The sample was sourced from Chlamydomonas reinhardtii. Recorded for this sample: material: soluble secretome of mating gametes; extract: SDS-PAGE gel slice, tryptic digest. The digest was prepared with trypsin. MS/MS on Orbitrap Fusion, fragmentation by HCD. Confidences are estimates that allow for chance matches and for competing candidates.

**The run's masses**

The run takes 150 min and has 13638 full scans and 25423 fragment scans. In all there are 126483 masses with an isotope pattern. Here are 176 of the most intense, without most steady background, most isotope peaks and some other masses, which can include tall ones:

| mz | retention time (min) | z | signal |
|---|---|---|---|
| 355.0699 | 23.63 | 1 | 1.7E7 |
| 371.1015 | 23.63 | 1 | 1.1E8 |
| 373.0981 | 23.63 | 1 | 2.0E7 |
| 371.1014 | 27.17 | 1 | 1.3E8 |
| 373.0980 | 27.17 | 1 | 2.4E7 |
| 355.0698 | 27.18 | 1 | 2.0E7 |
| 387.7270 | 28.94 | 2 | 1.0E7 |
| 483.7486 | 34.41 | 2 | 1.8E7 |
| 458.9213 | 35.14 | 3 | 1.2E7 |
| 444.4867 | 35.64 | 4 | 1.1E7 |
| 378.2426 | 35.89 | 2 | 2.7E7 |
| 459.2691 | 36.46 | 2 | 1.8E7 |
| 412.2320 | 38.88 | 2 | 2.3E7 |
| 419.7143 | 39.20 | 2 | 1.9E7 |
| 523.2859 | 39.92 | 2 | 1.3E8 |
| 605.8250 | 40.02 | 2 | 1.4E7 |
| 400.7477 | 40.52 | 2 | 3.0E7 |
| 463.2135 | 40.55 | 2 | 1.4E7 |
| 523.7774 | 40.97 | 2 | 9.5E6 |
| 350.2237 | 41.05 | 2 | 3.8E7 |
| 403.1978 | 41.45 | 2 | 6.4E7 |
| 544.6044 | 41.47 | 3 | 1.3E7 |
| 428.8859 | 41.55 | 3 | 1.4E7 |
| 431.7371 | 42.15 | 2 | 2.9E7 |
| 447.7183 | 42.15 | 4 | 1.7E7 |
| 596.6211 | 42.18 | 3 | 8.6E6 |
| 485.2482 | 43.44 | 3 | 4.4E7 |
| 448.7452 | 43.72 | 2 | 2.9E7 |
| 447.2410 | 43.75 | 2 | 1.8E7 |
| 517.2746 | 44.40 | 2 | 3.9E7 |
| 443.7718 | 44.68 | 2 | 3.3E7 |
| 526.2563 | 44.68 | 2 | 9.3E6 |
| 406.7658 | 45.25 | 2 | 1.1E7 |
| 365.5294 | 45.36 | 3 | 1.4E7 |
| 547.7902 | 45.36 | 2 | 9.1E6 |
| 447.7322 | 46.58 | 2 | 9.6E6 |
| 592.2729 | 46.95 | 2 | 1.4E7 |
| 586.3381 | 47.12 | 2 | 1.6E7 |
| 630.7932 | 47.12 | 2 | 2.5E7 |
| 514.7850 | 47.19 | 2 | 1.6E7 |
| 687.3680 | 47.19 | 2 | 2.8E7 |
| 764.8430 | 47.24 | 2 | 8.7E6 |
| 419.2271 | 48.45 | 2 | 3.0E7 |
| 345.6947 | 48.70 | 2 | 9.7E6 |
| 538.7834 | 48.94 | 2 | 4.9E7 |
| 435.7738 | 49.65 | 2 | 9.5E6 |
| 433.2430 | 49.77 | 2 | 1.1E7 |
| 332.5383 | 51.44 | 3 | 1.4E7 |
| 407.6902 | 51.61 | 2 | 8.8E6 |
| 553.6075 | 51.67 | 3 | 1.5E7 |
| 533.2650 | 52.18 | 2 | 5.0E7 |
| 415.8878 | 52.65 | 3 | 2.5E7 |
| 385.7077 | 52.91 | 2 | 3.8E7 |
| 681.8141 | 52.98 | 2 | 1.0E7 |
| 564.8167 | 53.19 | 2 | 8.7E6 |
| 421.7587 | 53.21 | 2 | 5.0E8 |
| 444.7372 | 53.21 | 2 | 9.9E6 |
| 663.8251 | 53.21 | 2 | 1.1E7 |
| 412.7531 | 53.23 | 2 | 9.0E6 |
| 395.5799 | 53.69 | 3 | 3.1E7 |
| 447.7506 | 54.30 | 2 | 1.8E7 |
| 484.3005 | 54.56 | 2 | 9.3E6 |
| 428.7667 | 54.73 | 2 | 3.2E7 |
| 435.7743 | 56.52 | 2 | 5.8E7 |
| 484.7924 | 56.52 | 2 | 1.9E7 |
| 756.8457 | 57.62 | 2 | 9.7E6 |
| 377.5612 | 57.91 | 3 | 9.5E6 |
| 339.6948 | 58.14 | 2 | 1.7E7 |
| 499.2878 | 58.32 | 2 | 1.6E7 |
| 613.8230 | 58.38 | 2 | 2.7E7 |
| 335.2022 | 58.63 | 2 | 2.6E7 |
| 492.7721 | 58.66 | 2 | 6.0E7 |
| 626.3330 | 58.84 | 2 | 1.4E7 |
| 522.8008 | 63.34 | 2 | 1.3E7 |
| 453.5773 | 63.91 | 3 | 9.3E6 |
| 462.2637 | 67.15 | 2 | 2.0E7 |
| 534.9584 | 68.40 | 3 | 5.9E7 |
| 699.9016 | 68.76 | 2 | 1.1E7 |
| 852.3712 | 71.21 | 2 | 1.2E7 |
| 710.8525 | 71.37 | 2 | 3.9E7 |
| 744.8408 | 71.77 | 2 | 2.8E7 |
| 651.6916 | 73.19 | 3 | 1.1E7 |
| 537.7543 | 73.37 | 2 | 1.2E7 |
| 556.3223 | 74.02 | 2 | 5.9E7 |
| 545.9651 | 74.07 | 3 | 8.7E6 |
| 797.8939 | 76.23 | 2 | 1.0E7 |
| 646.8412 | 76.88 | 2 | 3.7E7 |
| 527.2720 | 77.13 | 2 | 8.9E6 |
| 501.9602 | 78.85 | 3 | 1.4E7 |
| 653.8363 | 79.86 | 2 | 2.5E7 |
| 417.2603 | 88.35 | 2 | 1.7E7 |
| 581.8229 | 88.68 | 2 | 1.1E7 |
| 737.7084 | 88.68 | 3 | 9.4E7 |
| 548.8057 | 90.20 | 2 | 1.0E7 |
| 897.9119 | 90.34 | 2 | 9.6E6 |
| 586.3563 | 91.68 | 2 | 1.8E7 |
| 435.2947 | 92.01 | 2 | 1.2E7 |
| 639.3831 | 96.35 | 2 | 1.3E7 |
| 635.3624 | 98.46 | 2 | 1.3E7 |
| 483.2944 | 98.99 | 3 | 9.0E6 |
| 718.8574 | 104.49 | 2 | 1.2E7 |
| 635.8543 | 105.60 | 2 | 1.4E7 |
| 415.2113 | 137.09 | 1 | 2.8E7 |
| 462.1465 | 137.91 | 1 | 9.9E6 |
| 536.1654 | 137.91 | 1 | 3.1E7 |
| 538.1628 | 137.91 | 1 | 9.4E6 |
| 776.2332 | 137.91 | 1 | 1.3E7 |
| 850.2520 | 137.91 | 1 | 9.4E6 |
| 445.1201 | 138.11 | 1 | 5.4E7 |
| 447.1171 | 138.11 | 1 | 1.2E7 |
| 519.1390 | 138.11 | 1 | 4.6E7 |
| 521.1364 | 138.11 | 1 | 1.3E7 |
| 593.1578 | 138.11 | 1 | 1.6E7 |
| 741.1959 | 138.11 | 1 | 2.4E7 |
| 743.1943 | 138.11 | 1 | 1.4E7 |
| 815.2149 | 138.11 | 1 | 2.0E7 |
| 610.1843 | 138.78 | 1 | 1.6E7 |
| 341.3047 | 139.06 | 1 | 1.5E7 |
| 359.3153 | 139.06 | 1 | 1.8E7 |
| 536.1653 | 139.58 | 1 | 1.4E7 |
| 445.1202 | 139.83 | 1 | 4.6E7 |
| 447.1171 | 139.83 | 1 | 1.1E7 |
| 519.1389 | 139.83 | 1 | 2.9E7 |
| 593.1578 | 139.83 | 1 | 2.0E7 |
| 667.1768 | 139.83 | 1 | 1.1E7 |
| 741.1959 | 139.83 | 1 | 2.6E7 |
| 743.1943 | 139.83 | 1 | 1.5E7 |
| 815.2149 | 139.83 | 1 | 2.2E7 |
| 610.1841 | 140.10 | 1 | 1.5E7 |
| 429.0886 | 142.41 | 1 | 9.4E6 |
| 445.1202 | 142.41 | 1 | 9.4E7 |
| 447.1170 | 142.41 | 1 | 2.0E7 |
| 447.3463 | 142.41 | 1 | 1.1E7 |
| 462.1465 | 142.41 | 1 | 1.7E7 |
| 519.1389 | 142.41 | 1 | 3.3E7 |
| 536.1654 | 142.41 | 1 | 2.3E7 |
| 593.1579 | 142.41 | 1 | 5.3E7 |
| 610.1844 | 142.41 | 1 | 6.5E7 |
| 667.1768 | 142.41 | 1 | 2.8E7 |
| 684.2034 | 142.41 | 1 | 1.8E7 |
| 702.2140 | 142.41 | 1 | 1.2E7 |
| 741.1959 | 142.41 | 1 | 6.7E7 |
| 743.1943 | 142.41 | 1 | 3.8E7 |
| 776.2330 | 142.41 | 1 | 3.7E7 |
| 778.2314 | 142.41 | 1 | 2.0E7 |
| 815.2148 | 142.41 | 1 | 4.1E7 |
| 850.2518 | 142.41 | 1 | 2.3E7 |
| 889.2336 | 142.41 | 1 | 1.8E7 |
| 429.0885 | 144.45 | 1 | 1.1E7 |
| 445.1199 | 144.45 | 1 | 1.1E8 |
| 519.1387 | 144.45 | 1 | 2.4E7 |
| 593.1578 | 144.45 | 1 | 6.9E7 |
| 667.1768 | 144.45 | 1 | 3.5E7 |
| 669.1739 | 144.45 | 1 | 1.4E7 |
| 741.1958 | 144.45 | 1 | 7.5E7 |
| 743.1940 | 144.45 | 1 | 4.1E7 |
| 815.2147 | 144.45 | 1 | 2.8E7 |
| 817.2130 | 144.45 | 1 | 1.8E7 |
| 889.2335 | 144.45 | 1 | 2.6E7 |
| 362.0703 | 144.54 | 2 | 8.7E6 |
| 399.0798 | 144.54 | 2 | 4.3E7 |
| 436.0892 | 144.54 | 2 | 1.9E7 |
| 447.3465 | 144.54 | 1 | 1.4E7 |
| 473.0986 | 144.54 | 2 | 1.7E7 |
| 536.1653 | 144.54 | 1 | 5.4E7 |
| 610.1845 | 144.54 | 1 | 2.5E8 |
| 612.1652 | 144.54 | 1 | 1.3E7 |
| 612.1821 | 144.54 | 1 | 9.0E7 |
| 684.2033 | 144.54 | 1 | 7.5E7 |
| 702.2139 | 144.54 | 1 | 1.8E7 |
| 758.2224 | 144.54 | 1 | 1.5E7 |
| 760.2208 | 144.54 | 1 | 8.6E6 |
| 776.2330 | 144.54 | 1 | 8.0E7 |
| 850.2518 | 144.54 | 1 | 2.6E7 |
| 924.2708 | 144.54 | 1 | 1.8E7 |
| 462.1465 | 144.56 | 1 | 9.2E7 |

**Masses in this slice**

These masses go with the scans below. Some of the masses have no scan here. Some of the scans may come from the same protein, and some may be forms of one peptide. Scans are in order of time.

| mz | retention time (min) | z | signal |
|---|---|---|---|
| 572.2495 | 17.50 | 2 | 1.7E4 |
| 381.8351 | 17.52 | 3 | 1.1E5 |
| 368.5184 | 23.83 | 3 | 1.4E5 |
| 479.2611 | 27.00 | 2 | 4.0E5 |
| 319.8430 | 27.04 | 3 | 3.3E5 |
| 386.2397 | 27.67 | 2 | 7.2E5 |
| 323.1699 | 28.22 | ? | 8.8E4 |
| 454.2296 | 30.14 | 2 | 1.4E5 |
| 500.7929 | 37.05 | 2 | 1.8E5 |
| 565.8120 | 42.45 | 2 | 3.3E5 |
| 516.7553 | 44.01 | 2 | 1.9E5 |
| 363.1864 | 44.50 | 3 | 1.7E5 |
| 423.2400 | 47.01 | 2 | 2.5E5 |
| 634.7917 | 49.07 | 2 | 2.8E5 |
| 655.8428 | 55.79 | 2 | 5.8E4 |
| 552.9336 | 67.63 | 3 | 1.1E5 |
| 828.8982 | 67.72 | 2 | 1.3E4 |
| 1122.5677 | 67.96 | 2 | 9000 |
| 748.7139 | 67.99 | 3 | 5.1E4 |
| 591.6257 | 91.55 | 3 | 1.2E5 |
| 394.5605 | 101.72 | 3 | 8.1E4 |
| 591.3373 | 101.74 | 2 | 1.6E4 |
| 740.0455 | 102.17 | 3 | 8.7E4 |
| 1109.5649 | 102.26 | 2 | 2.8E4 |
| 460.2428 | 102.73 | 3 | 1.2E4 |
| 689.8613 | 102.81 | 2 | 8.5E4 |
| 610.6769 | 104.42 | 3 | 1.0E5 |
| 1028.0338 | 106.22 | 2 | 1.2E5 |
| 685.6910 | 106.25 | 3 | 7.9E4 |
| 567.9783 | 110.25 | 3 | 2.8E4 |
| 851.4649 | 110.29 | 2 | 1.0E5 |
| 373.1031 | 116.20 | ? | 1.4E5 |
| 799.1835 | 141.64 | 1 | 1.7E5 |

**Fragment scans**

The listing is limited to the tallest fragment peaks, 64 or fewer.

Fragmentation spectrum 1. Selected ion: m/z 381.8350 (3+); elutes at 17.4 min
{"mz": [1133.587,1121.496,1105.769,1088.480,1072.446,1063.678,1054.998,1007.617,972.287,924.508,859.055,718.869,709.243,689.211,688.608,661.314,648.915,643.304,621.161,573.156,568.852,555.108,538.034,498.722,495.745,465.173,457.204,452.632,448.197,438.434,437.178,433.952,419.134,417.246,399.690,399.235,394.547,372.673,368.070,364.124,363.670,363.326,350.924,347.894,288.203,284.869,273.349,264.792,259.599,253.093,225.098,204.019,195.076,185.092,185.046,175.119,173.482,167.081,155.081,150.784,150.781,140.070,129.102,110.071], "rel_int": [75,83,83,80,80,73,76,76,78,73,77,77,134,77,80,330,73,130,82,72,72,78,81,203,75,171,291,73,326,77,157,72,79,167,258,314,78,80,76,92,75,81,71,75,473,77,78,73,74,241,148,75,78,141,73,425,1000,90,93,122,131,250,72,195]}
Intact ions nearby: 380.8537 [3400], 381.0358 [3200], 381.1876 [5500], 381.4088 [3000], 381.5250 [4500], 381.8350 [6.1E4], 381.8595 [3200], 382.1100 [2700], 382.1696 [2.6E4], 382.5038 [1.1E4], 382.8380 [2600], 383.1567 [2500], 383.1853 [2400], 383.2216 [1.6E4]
Fragment assignments:
  110.071 H immonium
  175.119 y1+
  288.203 y2+
  399.235 y3-H2O+
  399.690 y6++
  417.246 y3+
  448.197 y7-H2O++
  457.204 y7++
  465.173 b4-H2O+
  498.722 y8-H2O++
  643.304 y5-H2O+
  661.314 y5+
  709.243 b6-H2O+
Plausible peptides: {"ETDHEDELR": 0.99}

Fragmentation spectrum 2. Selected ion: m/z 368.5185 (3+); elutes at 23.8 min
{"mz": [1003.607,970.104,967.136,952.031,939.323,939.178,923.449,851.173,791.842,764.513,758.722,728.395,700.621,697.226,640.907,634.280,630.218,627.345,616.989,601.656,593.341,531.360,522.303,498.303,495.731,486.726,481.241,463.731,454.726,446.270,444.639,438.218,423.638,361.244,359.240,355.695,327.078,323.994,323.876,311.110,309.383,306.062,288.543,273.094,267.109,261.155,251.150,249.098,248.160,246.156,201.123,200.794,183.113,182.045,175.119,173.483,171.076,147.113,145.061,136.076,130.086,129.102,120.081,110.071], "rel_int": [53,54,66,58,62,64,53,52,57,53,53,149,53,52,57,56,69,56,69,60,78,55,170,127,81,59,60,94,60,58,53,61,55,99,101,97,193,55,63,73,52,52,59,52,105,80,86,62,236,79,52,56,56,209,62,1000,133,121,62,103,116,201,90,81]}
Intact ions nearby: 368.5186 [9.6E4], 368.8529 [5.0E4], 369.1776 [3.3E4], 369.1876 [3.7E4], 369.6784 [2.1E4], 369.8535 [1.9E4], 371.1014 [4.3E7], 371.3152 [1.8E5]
Fragment assignments:
  110.071 H immonium
  129.102 y1-H2O+
  130.086 y1-NH3+
  147.113 y1+
  201.123 a2+
  248.160 y2+
  355.695 y6-H2O++
  361.244 y3+
  438.218 y7++
  463.731 y8-CH4SO++
  481.241 TEHI internal
  486.726 y8-H2O++
  495.731 y8++
  498.303 y4+
  627.345 y5+
  728.395 y6+
Plausible peptides: {"LDM[Oxidation]TEHITK": 0.99}

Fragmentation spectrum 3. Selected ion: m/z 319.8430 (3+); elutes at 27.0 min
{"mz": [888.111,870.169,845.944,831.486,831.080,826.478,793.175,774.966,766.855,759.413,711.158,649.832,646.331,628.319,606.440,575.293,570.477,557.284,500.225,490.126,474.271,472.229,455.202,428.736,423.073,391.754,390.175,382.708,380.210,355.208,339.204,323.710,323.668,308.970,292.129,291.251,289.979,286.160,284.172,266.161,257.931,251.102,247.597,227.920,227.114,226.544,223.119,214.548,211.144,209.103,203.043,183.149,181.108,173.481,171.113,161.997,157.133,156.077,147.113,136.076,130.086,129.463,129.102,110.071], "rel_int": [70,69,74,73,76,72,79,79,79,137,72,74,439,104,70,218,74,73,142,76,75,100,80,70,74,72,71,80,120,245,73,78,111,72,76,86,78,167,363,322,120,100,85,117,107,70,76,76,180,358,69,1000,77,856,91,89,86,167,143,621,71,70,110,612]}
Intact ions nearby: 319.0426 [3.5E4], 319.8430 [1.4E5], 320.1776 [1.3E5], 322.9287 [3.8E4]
Fragment assignments:
  110.071 H immonium
  129.102 y1-H2O+
  130.086 y1-NH3+
  136.076 Y immonium
  147.113 y1+
  171.113 a2+
  266.161 y2-H2O+
  284.172 y2+
  286.160 y8+++
  292.129 AGY internal
  323.668 y6++
  339.204 PIAG internal
  355.208 y3+
  380.210 y7++
  428.736 y8++
  575.293 y5+
  646.331 y6+
  759.413 y7+
Plausible peptides: {"TPIAGYAHK": 0.99}

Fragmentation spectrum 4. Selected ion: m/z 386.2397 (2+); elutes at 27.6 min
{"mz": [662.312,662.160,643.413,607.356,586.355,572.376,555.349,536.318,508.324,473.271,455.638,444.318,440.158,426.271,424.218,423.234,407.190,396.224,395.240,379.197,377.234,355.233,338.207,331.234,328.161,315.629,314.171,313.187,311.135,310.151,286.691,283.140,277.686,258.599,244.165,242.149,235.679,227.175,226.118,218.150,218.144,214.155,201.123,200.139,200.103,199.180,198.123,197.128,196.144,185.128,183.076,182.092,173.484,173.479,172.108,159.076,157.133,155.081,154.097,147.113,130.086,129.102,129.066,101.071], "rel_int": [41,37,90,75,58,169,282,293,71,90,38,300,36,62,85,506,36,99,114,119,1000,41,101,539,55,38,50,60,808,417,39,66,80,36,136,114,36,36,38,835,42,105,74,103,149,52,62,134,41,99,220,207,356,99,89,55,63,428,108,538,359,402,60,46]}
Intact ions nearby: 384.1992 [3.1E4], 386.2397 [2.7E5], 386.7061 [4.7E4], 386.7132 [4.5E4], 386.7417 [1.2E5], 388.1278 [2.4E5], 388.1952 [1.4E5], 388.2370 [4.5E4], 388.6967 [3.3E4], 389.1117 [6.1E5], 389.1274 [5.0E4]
Fragment assignments:
  101.071 a1+
  129.102 y1-H2O+
  130.086 y1-NH3+
  147.113 y1+
  157.133 LA-CO internal
  172.108 a2+
  182.092 b2-H2O+
  183.076 b2-NH3+
  185.128 LA internal
  199.180 IL-CO internal
  200.103 b2+
  200.139 y2-H2O+
  201.123 y2-NH3+
  214.155 QI-CO internal
  218.150 y2+
  227.175 IL internal
  242.149 QI internal
  286.691 y5++
  310.151 b3-H2O+
  311.135 b3-NH3+
  313.187 AQI internal
  328.161 b3+
  331.234 y3+
  355.233 QIL internal
  377.234 parent-H2O++
  423.234 b4-H2O+
  424.218 b4-NH3+
  426.271 AQIL internal
  444.318 y4+
  536.318 b5-H2O+
  555.349 y5-NH3+
  572.376 y5+
  607.356 b6-H2O+
  643.413 y6+
Plausible peptides: {"QAQILAK": 0.99}

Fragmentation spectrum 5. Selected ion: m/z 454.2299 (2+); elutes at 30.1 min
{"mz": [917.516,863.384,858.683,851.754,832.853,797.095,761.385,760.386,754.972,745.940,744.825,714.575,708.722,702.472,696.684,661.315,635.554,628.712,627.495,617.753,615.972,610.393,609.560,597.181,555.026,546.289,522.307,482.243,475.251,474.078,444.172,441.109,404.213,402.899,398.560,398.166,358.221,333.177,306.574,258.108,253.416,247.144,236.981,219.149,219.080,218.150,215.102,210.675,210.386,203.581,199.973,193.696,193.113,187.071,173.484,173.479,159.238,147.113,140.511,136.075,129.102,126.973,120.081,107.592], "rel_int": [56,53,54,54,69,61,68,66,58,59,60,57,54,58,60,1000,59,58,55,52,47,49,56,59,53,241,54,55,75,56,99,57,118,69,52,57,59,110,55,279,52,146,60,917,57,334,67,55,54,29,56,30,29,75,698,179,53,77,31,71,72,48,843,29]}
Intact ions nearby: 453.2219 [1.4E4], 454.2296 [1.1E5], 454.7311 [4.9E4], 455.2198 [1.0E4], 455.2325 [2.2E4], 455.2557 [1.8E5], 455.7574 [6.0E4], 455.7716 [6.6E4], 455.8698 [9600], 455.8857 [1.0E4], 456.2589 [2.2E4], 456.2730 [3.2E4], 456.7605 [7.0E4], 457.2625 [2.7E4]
Fragment assignments:
  120.081 F immonium
  129.102 y1-H2O+
  147.113 y1+
  187.071 DA internal
  215.102 VD internal
  218.150 y2+
  219.149 a2+
  247.144 b2+
  258.108 DAA internal
  333.177 y3+
  404.213 y4+
  475.251 y5+
  546.289 y6+
  661.315 y7+
  760.386 y8+
Plausible peptides: {"FVDAAADAK": 0.99}

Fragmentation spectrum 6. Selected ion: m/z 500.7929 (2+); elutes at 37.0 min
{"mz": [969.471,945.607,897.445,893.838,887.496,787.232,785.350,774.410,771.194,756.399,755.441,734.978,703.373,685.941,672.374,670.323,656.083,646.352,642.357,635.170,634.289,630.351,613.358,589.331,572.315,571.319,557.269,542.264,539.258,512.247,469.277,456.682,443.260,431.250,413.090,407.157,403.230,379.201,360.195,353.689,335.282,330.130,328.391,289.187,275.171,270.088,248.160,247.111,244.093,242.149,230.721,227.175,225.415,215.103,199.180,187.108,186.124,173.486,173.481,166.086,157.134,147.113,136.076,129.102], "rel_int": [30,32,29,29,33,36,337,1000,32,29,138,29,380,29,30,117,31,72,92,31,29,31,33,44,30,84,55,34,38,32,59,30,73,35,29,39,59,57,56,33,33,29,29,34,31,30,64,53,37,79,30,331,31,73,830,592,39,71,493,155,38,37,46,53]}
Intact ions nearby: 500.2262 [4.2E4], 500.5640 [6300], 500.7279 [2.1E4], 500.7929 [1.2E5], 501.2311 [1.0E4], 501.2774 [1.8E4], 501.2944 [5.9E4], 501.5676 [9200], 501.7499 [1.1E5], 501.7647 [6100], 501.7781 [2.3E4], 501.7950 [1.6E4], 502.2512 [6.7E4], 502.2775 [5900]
Fragment assignments:
  129.102 y1-H2O+
  147.113 y1+
  187.108 SV internal
  199.180 a2+
  227.175 b2+
  242.149 LAG internal
  289.187 y3+
  403.230 y4+
  571.319 y6-H2O+
  589.331 y6+
  646.352 y7+
  703.373 y8+
  756.399 y9-H2O+
  774.410 y9+
  887.496 y10+
Plausible peptides: {"LLAGGSVNAAK": 0.99}
Another precursor seems to contribute: DVDGAYMTK (2+, m/z 500.23): b2+ 215.103, y2+ 248.160, b3+ 330.130, y3+ 379.201, y4+ 542.264, y6+ 670.323, y7+ 785.350

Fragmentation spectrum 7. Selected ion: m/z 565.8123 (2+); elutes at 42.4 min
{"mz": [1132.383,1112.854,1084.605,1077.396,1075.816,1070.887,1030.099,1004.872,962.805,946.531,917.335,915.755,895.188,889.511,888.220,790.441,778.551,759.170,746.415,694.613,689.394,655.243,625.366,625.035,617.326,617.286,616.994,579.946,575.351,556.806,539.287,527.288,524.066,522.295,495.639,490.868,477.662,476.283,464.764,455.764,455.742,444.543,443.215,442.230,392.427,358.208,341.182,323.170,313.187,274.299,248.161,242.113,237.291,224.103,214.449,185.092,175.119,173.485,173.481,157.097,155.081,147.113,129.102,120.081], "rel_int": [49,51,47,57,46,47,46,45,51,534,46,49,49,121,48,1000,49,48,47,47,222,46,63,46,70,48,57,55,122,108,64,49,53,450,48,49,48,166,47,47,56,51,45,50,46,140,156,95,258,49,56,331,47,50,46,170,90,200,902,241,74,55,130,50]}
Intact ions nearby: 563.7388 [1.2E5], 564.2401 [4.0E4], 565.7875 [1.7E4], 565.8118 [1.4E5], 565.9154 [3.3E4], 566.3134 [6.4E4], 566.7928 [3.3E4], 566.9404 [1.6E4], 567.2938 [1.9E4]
Fragment assignments:
  155.081 PG internal
  157.097 a2+
  175.119 y1+
  185.092 b2+
  224.103 b3-H2O+
  242.113 b3+
  313.187 a4+
  323.170 b4-H2O+
  341.182 b4+
  358.208 y3-NH3+
  442.230 b5+
  464.764 y9-H2O++
  476.283 y4+
  522.295 y10++
  556.806 parent-H2O++
  575.351 y5+
  689.394 y6+
  790.441 y7+
  889.511 y8+
  946.531 y9+
Plausible peptides: {"SPGVTNVTVTR": 0.99}

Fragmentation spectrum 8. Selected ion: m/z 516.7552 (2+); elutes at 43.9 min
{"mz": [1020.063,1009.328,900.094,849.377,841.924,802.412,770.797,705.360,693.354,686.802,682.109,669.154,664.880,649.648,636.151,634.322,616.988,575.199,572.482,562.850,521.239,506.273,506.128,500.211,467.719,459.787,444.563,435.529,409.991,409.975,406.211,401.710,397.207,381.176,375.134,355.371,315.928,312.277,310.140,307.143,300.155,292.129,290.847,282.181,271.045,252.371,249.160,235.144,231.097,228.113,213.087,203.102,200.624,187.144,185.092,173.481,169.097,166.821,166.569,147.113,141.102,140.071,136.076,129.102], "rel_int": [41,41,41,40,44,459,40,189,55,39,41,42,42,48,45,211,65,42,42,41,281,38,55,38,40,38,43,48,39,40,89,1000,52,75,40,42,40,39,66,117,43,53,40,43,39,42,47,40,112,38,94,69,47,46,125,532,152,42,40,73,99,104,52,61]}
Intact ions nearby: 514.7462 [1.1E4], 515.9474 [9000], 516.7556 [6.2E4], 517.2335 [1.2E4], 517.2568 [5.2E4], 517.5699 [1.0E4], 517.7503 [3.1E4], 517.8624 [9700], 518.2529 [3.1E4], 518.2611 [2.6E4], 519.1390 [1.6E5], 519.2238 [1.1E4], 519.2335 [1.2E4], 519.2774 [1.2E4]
Fragment assignments:
  129.102 y1-H2O+
  141.102 PA-CO internal
  147.113 y1+
  169.097 PA internal
  203.102 a2+
  213.087 b2-H2O+
  231.097 b2+
  282.181 PAI internal
  300.155 a3+
  307.143 y2+
  310.140 b3-H2O+
  375.134 DVC[Carbamidomethyl] internal
  381.176 b4-H2O+
  397.207 PAID internal
  401.710 y7++
  406.211 y3+
  521.239 y4+
  634.322 y5+
  705.360 y6+
  802.412 y7+
Plausible peptides: {"ETPAIDVC[Carbamidomethyl]K": 0.99}

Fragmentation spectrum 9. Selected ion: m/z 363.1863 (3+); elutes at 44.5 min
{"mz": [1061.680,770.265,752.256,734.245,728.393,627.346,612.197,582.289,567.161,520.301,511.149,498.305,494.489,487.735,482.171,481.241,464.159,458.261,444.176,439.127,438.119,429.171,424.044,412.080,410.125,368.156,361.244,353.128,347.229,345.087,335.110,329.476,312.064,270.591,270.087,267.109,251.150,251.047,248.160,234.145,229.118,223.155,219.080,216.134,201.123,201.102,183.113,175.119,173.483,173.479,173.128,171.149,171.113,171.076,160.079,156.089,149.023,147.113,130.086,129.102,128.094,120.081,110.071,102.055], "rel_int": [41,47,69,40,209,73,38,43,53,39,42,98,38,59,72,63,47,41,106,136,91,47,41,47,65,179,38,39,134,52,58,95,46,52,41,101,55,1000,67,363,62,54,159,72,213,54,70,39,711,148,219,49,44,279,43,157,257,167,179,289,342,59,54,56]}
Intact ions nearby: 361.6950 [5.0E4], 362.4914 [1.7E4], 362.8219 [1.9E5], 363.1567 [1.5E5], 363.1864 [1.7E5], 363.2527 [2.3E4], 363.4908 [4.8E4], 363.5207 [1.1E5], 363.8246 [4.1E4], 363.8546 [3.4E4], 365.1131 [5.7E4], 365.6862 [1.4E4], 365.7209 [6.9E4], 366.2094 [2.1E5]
Against scan 2, this peptide measures about 16.00 Da lighter. The peaks in common include that scan's y1+, y2+, y3+, y4+, y5+ and y6+. Shifted by that mass, divided by the ion's charge: that scan's y8++ to 487.735.
Fragment assignments:
  102.055 E immonium
  110.071 H immonium
  129.102 y1-H2O+
  130.086 y1-NH3+
  147.113 y1+
  201.123 a2+
  229.118 b2+
  248.160 y2+
  361.244 y3+
  487.735 y8++
  498.305 y4+
  627.346 y5+
  728.393 y6+
Plausible peptides: {"LDMTEHITK": 0.99}

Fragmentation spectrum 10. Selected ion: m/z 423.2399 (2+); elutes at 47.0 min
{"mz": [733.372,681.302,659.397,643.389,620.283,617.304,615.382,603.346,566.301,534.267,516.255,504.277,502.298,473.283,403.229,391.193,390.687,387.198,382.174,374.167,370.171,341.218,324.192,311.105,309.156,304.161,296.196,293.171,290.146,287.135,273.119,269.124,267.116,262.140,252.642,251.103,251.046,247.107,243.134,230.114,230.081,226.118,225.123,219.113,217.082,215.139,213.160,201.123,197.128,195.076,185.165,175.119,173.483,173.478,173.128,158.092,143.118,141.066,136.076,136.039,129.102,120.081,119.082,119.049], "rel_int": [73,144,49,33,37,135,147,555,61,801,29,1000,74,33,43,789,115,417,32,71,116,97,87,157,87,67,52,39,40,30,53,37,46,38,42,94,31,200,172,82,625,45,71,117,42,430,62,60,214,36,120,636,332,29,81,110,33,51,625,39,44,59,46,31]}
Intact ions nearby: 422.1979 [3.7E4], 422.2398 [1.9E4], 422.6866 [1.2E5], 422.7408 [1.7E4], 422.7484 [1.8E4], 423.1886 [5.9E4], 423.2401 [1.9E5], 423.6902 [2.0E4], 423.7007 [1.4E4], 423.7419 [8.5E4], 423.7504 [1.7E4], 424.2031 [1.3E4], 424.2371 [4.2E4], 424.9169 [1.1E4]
Fragment assignments:
  158.092 y1-NH3+
  173.128 LS-CO internal
  175.119 y1+
  185.165 LV-CO internal
  201.123 LS internal
  213.160 LV internal
  215.139 a2+
  217.082 SE internal
  225.123 b2-H2O+
  243.134 b2+
  252.642 y4++
  287.135 y2-NH3+
  293.171 y5-H2O++
  304.161 y2+
  324.192 b3-H2O+
  374.167 y3-NH3+
  391.193 y3+
  504.277 y4+
  603.346 y5+
Plausible peptides: {"ELVLSER": 0.98}

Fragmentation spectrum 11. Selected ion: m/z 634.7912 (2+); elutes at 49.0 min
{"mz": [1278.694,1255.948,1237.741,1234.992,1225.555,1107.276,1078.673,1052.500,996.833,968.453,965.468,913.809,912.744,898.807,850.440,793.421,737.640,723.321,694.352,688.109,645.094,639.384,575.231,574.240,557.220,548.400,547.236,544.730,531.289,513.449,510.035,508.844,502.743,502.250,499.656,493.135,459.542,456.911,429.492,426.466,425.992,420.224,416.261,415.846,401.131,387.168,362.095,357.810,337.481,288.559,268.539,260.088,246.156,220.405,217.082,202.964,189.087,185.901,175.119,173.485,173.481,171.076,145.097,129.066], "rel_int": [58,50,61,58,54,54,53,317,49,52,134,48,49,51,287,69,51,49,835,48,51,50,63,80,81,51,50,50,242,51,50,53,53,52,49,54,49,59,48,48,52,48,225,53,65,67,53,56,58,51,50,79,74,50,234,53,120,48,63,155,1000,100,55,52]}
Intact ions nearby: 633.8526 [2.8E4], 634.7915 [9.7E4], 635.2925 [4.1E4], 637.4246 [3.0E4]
Fragment assignments:
  175.119 y1+
  189.087 a2+
  217.082 b2+
  246.156 y2+
  260.088 SDG internal
  401.131 b4-H2O+
  416.261 y4+
  531.289 y5+
  547.236 a6+
  557.220 b6-H2O+
  575.231 b6+
  694.352 y6+
  793.421 y7+
  850.440 y8+
  965.468 y9+
  1052.500 y10+
Plausible peptides: {"TDSDGVYDAVAR": 0.99}

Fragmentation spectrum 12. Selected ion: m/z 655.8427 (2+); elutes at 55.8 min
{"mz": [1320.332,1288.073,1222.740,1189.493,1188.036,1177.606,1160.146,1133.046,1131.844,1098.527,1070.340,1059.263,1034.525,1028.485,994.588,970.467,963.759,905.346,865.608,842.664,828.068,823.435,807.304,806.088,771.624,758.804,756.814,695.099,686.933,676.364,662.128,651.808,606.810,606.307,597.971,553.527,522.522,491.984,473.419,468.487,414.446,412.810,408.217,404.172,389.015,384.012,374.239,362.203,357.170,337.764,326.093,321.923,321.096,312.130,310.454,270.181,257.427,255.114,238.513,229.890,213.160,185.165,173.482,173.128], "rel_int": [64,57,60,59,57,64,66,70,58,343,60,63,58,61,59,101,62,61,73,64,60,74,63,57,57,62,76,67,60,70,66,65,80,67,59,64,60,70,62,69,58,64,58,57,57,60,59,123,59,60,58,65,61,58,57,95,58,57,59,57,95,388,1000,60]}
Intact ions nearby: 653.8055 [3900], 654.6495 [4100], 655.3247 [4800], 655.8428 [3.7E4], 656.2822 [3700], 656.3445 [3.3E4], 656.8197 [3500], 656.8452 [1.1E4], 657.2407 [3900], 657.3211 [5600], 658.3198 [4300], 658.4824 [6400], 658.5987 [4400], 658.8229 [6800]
Fragment assignments:
  185.165 a2+
  213.160 b2+
  270.181 b3+
  362.203 y3+
  606.307 y11++
  606.810 y11++ isotope
  676.364 y6+
  823.435 y7+
  970.467 y8+
  1034.525 y10-CH4SO+
  1098.527 y10+
Plausible peptides: {"VIGAM[Oxidation]FNTVSQK": 0.99}

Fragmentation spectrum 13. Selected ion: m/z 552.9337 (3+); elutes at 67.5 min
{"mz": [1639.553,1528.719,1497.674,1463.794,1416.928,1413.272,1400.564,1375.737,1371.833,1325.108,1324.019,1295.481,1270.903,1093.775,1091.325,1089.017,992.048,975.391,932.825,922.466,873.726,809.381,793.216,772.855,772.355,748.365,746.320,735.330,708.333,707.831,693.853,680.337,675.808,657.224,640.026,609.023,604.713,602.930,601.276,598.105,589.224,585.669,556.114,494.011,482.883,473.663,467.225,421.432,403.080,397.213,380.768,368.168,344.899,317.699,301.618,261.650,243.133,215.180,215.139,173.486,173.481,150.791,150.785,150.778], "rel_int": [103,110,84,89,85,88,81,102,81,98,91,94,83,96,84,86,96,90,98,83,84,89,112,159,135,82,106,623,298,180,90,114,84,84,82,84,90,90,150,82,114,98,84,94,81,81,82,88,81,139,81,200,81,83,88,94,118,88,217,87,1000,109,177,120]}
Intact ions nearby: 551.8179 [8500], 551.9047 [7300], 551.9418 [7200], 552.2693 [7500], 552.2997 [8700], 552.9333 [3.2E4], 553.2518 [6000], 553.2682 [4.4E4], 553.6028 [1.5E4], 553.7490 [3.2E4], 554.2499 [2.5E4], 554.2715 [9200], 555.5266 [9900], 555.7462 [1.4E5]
Fragment assignments:
  215.139 a2+
  243.133 b2+
  368.168 y6++
  467.225 HDLT internal
  589.224 PDNFD internal
  601.276 y10++
  680.337 a6+
  707.831 y12++
  708.333 b6+
  735.330 y6+
  772.355 y13++
  772.855 y13++ isotope
  922.466 b8+
Plausible peptides: {"LENVHDLTPDNFDK": 0.90}

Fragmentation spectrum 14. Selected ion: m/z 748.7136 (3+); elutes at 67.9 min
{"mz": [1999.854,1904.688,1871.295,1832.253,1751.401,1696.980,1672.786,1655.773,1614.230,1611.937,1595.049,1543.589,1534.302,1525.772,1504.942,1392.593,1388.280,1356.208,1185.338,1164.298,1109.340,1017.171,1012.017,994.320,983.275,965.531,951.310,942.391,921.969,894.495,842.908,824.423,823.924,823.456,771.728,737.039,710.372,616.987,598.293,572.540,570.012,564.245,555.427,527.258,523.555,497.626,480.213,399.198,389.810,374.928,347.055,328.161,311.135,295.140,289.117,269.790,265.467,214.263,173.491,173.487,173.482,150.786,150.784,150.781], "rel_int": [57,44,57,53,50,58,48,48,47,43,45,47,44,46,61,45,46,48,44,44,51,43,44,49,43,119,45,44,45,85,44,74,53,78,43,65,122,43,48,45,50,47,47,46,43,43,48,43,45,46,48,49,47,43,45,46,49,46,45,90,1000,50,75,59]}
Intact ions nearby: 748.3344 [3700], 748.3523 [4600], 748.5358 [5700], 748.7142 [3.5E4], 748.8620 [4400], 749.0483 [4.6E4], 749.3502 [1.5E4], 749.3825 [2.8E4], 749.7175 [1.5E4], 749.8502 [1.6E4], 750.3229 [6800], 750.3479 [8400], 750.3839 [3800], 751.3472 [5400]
Fragment assignments:
  311.135 b3-NH3+
  328.161 b3+
  399.198 b4+
  527.258 b5+
  598.293 b6+
  710.372 y6+
  823.456 y7+
  823.924 y16++
  824.423 y16++ isotope
  894.495 y8+
  965.531 y9+
Plausible peptides: {"QAQAQAPSQGPSQAAISEAYIK": 0.90}

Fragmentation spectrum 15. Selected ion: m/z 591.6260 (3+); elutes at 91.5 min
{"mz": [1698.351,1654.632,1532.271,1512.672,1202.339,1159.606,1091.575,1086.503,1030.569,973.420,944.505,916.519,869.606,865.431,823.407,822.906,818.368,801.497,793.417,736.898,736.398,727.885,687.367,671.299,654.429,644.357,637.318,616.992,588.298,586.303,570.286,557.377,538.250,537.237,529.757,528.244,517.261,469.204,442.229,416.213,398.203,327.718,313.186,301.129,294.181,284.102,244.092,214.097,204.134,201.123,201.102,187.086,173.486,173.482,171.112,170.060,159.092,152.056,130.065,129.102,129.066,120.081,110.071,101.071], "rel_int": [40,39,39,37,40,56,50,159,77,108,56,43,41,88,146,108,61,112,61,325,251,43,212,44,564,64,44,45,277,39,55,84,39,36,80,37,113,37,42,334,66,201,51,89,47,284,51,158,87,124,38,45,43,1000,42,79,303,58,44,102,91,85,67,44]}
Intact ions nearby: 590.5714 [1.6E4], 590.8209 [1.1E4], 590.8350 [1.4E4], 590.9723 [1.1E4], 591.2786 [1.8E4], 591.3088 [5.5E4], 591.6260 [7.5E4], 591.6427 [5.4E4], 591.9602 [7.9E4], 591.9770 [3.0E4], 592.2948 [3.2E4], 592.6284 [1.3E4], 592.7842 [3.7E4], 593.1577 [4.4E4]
Fragment assignments:
  101.071 a2+
  110.071 H immonium
  120.081 F immonium
  129.066 b2+
  129.102 y1-H2O+
  204.134 y2+
  244.092 b3+
  398.203 y4-H2O+
  416.213 y4+
  517.261 y5+
  570.286 y6-H2O+
  588.298 y6+
  687.367 y7+
  822.906 y16++
  823.407 y16++ isotope
  944.505 y10+
  973.420 b10+
  1086.503 b11+
  1091.575 y11+
Plausible peptides: {"GADGMLHFSGLVATPDGK": 0.99}
Another precursor seems to contribute: WNPSKENDFPGVILR (3+, m/z 591.31): b2+ 301.129, y5+ 557.377, y6+ 654.429, y7+ 801.497, y8+ 916.519, y9+ 1030.569, y10+ 1159.606

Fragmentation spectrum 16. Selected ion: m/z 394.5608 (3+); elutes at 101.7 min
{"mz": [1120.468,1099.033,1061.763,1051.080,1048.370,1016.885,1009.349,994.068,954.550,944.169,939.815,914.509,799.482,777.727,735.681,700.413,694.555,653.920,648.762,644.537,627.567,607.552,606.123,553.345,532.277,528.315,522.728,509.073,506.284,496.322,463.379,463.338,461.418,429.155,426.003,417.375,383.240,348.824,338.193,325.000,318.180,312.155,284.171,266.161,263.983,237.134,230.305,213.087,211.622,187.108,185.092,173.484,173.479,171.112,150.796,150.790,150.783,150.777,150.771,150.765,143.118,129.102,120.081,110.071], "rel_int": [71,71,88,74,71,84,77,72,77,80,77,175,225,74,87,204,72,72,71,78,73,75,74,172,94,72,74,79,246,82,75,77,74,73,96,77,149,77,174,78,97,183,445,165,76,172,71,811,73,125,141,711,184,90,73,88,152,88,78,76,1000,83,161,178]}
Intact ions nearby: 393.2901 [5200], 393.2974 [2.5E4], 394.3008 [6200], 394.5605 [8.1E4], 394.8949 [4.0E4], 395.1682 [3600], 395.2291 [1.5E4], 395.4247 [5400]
Fragment assignments:
  110.071 H immonium
  120.081 F immonium
  129.102 y1-H2O+
  143.118 a2+
  171.112 b2+
  266.161 y2-H2O+
  284.171 y2+
  312.155 PDV internal
  318.180 FGL internal
  383.240 y3+
  496.322 y4+
  506.284 y9++
  553.345 y5+
  700.413 y6+
  799.482 y7+
  914.509 y8+
Plausible peptides: {"GLPDVFGLVHK": 0.99}

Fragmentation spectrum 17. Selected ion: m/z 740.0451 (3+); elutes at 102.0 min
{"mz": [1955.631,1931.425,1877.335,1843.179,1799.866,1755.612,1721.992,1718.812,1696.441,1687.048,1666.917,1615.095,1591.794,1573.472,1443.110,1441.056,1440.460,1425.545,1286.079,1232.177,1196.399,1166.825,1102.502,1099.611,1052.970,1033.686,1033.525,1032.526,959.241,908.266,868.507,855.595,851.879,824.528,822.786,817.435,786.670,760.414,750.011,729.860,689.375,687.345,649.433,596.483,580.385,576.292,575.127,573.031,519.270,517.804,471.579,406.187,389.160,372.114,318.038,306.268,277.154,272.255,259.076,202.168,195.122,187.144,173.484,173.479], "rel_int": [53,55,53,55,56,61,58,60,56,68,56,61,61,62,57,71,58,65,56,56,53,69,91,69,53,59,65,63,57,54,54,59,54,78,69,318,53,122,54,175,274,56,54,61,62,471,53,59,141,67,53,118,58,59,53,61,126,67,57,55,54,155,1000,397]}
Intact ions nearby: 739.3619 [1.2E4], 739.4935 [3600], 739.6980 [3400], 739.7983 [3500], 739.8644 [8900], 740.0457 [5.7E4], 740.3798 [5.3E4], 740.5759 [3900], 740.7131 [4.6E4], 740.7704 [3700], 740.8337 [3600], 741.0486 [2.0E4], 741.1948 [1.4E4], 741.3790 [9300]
Fragment assignments:
  187.144 a2+
  389.160 y3-NH3+
  406.187 y3+
  519.270 y4+
  576.292 y5+
  689.375 y6+
  760.414 y7+
  817.435 y8+
  1032.526 y10+
  1033.525 y10+ isotope
Plausible peptides: {"TLSIDEM[Oxidation]LPAVSQGAIGIAC[Carbamidomethyl]R": 0.90}

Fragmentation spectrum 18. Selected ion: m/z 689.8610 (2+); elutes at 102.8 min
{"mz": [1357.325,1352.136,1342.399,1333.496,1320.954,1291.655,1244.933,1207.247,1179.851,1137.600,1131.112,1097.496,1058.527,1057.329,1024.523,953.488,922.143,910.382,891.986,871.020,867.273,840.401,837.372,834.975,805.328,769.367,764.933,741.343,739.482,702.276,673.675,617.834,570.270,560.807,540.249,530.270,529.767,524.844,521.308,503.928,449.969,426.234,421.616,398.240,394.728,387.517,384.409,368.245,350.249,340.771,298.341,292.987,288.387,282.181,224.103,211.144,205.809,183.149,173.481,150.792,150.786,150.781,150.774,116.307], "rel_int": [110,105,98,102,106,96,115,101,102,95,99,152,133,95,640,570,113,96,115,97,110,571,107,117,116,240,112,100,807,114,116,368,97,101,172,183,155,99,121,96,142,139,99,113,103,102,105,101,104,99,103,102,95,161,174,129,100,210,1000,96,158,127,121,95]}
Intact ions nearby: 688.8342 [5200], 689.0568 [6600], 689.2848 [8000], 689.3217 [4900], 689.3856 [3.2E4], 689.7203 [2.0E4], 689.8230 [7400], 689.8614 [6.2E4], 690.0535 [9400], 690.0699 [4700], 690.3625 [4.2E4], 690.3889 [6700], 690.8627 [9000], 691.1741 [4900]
Fragment assignments:
  224.103 b3-H2O+
  282.181 PLA internal
  398.240 a5+
  426.234 b5+
  521.308 b6-H2O+
  570.270 y4+
  617.834 y11++
  769.367 y6+
  840.401 y7+
  953.488 y8+
  1024.523 y9+
  1137.600 y10+
Plausible peptides: {"GSPLALAQAYMTR": 0.99}

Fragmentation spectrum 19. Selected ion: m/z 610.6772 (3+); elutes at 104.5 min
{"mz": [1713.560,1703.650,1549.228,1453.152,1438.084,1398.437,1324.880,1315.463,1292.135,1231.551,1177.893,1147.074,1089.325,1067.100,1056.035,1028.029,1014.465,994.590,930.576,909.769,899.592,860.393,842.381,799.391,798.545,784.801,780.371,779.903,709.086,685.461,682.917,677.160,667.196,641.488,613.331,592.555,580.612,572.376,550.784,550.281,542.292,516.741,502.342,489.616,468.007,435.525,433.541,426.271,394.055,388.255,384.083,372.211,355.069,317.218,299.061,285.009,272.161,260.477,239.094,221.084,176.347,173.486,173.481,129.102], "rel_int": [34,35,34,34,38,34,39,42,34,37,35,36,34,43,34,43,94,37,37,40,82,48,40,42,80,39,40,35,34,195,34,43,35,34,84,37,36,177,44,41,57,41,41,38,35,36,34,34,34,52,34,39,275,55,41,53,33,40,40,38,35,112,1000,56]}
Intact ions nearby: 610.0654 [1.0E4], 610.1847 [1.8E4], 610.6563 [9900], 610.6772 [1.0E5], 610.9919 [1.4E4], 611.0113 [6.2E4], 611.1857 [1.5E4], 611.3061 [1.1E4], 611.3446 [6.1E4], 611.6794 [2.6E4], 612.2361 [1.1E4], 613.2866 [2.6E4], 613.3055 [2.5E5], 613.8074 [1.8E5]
Fragment assignments:
  129.102 y1-H2O+
  317.218 y3+
  388.255 y4+
  516.741 b10++
  542.292 b5+
  572.376 y6+
  613.331 b6+
  685.461 y7+
  798.545 y8+
  842.381 b8-H2O+
  860.393 b8+
  899.592 y9+
  1014.465 b10-H2O+
Plausible peptides: {"KLNEGAC[Carbamidomethyl]SATLLALAGLK": 0.99}

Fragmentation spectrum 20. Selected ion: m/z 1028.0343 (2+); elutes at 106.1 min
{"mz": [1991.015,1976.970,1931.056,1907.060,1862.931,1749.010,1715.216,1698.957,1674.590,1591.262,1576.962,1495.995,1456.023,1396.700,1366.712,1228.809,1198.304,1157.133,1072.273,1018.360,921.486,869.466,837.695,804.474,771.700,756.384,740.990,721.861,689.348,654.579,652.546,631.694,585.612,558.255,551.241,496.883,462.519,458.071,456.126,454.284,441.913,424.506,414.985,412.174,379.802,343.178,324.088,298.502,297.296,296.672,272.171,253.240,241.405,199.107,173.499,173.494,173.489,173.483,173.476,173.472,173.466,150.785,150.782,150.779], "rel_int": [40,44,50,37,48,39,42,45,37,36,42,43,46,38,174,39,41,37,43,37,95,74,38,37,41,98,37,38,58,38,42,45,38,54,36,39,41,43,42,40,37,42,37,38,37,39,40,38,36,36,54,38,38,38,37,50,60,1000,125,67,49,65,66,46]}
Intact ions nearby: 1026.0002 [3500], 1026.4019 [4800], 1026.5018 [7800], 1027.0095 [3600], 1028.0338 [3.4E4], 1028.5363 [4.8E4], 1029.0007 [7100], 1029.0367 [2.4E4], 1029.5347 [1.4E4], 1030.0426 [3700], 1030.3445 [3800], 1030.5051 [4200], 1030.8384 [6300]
Fragment assignments:
  272.171 y2+
  558.255 b5-H2O+
  689.348 b6+
  756.384 y6+
  869.466 y7+
  1366.712 y12+
  1862.931 b17-H2O+
Plausible peptides: {"DVPTYLPEGTILPC[Carbamidomethyl]NLPR": 0.60}

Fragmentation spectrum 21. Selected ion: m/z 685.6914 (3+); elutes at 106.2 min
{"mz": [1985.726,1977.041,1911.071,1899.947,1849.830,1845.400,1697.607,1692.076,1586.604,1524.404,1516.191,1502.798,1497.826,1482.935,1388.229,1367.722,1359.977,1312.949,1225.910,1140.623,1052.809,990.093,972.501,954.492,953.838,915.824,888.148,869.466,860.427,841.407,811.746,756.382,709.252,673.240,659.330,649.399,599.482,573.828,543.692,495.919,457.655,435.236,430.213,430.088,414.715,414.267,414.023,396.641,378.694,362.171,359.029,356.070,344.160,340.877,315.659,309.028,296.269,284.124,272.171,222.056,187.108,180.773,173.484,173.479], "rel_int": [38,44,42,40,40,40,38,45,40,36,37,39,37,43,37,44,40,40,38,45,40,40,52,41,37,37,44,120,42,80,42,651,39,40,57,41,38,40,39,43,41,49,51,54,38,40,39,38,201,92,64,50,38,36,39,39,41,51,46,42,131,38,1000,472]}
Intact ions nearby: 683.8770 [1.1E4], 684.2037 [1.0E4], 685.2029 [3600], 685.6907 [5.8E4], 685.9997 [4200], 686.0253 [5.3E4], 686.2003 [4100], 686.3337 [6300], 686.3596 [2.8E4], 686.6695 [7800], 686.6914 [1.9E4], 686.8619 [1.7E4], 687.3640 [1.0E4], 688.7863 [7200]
Fragment assignments:
  187.108 a2+
  272.171 y2+
  284.124 PEG internal
  344.160 PTY-H2O internal
  362.171 PTY internal
  378.694 y6++
  435.236 y7++
  659.330 y5+
  756.382 y6+
  869.466 y7+
  1140.623 y10+
Plausible peptides: {"DVPTYLPEGTILPC[Carbamidomethyl]NLPR": 0.90}

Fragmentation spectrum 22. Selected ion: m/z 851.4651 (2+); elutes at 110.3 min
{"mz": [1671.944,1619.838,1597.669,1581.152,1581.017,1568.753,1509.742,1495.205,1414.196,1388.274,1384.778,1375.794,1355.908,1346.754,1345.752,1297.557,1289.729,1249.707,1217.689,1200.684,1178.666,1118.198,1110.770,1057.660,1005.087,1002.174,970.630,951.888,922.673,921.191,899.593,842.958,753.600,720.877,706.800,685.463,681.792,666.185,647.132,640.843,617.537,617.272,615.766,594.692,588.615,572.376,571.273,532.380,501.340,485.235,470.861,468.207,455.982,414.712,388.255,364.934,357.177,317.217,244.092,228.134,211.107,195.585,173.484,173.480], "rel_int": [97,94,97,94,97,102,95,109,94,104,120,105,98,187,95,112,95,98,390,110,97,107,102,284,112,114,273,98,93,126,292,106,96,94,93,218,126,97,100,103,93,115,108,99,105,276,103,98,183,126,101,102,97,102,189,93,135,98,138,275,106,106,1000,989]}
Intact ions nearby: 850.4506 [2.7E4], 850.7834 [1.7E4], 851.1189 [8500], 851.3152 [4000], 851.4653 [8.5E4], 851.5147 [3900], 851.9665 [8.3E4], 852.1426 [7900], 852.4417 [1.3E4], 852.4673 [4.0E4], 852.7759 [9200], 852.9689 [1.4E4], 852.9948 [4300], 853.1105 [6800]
Compared with scan 19, this peptide measures about 128.09 Da lighter. Recurring here: that scan's y3+, y4+, y6+, y7+ and y9+. Moved by the same mass: that scan's b6+ to 485.235 (b5+ here).
Fragment assignments:
  211.107 b2-NH3+
  228.134 b2+
  317.217 y3+
  357.177 b3+
  388.255 y4+
  468.207 b5-NH3+
  485.235 b5+
  501.340 y5+
  572.376 y6+
  685.463 y7+
  842.958 parent-NH3++
  899.593 y9+
  970.630 y10+
  1057.660 y11+
  1217.689 y12+
  1345.752 y14+
Plausible peptides: {"LNEGAC[Carbamidomethyl]SATLLALAGLK": 0.99}

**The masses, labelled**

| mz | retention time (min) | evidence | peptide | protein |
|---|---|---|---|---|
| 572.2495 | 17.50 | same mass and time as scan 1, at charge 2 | ETDHEDELR | Calmodulin (P04352) |
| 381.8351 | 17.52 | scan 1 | ETDHEDELR | Calmodulin (P04352) |
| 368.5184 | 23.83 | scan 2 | LDM[Oxidation]TEHITK | Porphobilinogen deaminase, chloroplastic (A8JFB1) |
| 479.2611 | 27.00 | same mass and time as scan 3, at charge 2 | TPIAGYAHK | Porphobilinogen deaminase, chloroplastic (A8JFB1) |
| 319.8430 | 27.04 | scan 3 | TPIAGYAHK | Porphobilinogen deaminase, chloroplastic (A8JFB1) |
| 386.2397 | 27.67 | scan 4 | QAQILAK | Porphobilinogen deaminase, chloroplastic (A8JFB1) |
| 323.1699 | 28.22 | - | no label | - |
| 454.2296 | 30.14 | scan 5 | FVDAAADAK | protein disulfide-isomerase (A8HQT1) |
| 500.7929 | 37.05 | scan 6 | LLAGGSVNAAK | protein disulfide-isomerase (A8HQT1) |
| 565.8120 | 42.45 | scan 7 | SPGVTNVTVTR | S1 motif domain-containing protein (A8J2S3) |
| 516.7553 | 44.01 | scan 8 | ETPAIDVC[Carbamidomethyl]K | UDP-glucose 6-dehydrogenase (A8J914) |
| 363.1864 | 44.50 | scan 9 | LDMTEHITK | Porphobilinogen deaminase, chloroplastic (A8JFB1) |
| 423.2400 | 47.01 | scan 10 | ELVLSER | S1 motif domain-containing protein (A8J2S3) |
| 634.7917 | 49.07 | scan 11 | TDSDGVYDAVAR | S1 motif domain-containing protein (A8J2S3) |
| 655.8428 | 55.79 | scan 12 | VIGAM[Oxidation]FNTVSQK | UDP-glucose 6-dehydrogenase (A8J914) |
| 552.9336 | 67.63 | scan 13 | LENVHDLTPDNFDK | protein disulfide-isomerase (A8HQT1) |
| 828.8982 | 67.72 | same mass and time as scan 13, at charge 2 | LENVHDLTPDNFDK | protein disulfide-isomerase (A8HQT1) |
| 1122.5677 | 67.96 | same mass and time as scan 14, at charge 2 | QAQAQAPSQGPSQAAISEAYIK | S1 motif domain-containing protein (A8J2S3) |
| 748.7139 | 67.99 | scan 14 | QAQAQAPSQGPSQAAISEAYIK | S1 motif domain-containing protein (A8J2S3) |
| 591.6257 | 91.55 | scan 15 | GADGMLHFSGLVATPDGK | Porphobilinogen deaminase, chloroplastic (A8JFB1) |
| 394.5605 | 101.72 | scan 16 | GLPDVFGLVHK | S1 motif domain-containing protein (A8J2S3) |
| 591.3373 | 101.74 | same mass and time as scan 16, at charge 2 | GLPDVFGLVHK | S1 motif domain-containing protein (A8J2S3) |
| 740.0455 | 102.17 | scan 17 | TLSIDEM[Oxidation]LPAVSQGAIGIAC[Carbamidomethyl]R | Porphobilinogen deaminase, chloroplastic (A8JFB1) |
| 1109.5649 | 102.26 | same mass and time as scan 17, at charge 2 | TLSIDEM[Oxidation]LPAVSQGAIGIAC[Carbamidomethyl]R | Porphobilinogen deaminase, chloroplastic (A8JFB1) |
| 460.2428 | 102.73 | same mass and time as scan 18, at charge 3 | GSPLALAQAYMTR | Porphobilinogen deaminase, chloroplastic (A8JFB1) |
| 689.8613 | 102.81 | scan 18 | GSPLALAQAYMTR | Porphobilinogen deaminase, chloroplastic (A8JFB1) |
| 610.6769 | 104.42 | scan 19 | KLNEGAC[Carbamidomethyl]SATLLALAGLK | Porphobilinogen deaminase, chloroplastic (A8JFB1) |
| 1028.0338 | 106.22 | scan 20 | DVPTYLPEGTILPC[Carbamidomethyl]NLPR (uncertain) | Porphobilinogen deaminase, chloroplastic (A8JFB1), if the peptide is right |
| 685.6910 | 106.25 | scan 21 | DVPTYLPEGTILPC[Carbamidomethyl]NLPR | Porphobilinogen deaminase, chloroplastic (A8JFB1) |
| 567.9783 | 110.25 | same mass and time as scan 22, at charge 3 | LNEGAC[Carbamidomethyl]SATLLALAGLK | Porphobilinogen deaminase, chloroplastic (A8JFB1) |
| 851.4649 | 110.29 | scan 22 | LNEGAC[Carbamidomethyl]SATLLALAGLK | Porphobilinogen deaminase, chloroplastic (A8JFB1) |
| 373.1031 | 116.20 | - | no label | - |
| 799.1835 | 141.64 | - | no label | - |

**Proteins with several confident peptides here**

- Scans 2, 3, 4, 9, 15, 17, 18, 19, 21 and 22: 9 peptides of Porphobilinogen deaminase, chloroplastic (CHLRE_16g663900v5, A8JFB1). These scans cover residues 49-61, 125-142, 174-180, 199-216, 218-247 and 285-311 of its 349 residues. Scan 20 may belong here too.
- Scans 5, 6 and 13: 3 peptides of protein disulfide-isomerase (CHLRE_01g033550v5, A8HQT1). These scans cover residues 31-44, 166-174 and 224-234 of its 254 residues.
- Scans 7, 10, 11, 14 and 16: 5 peptides of S1 motif domain-containing protein (CHLRE_03g148950v5, A8J2S3). These scans cover residues 62-83, 156-162, 197-207, 286-296 and 315-326 of its 360 residues.
- Scans 8 and 12: 2 peptides of UDP-glucose 6-dehydrogenase (CHLRE_06g278185v5, A8J914). These scans cover residues 315-326 and 344-352 of its 478 residues.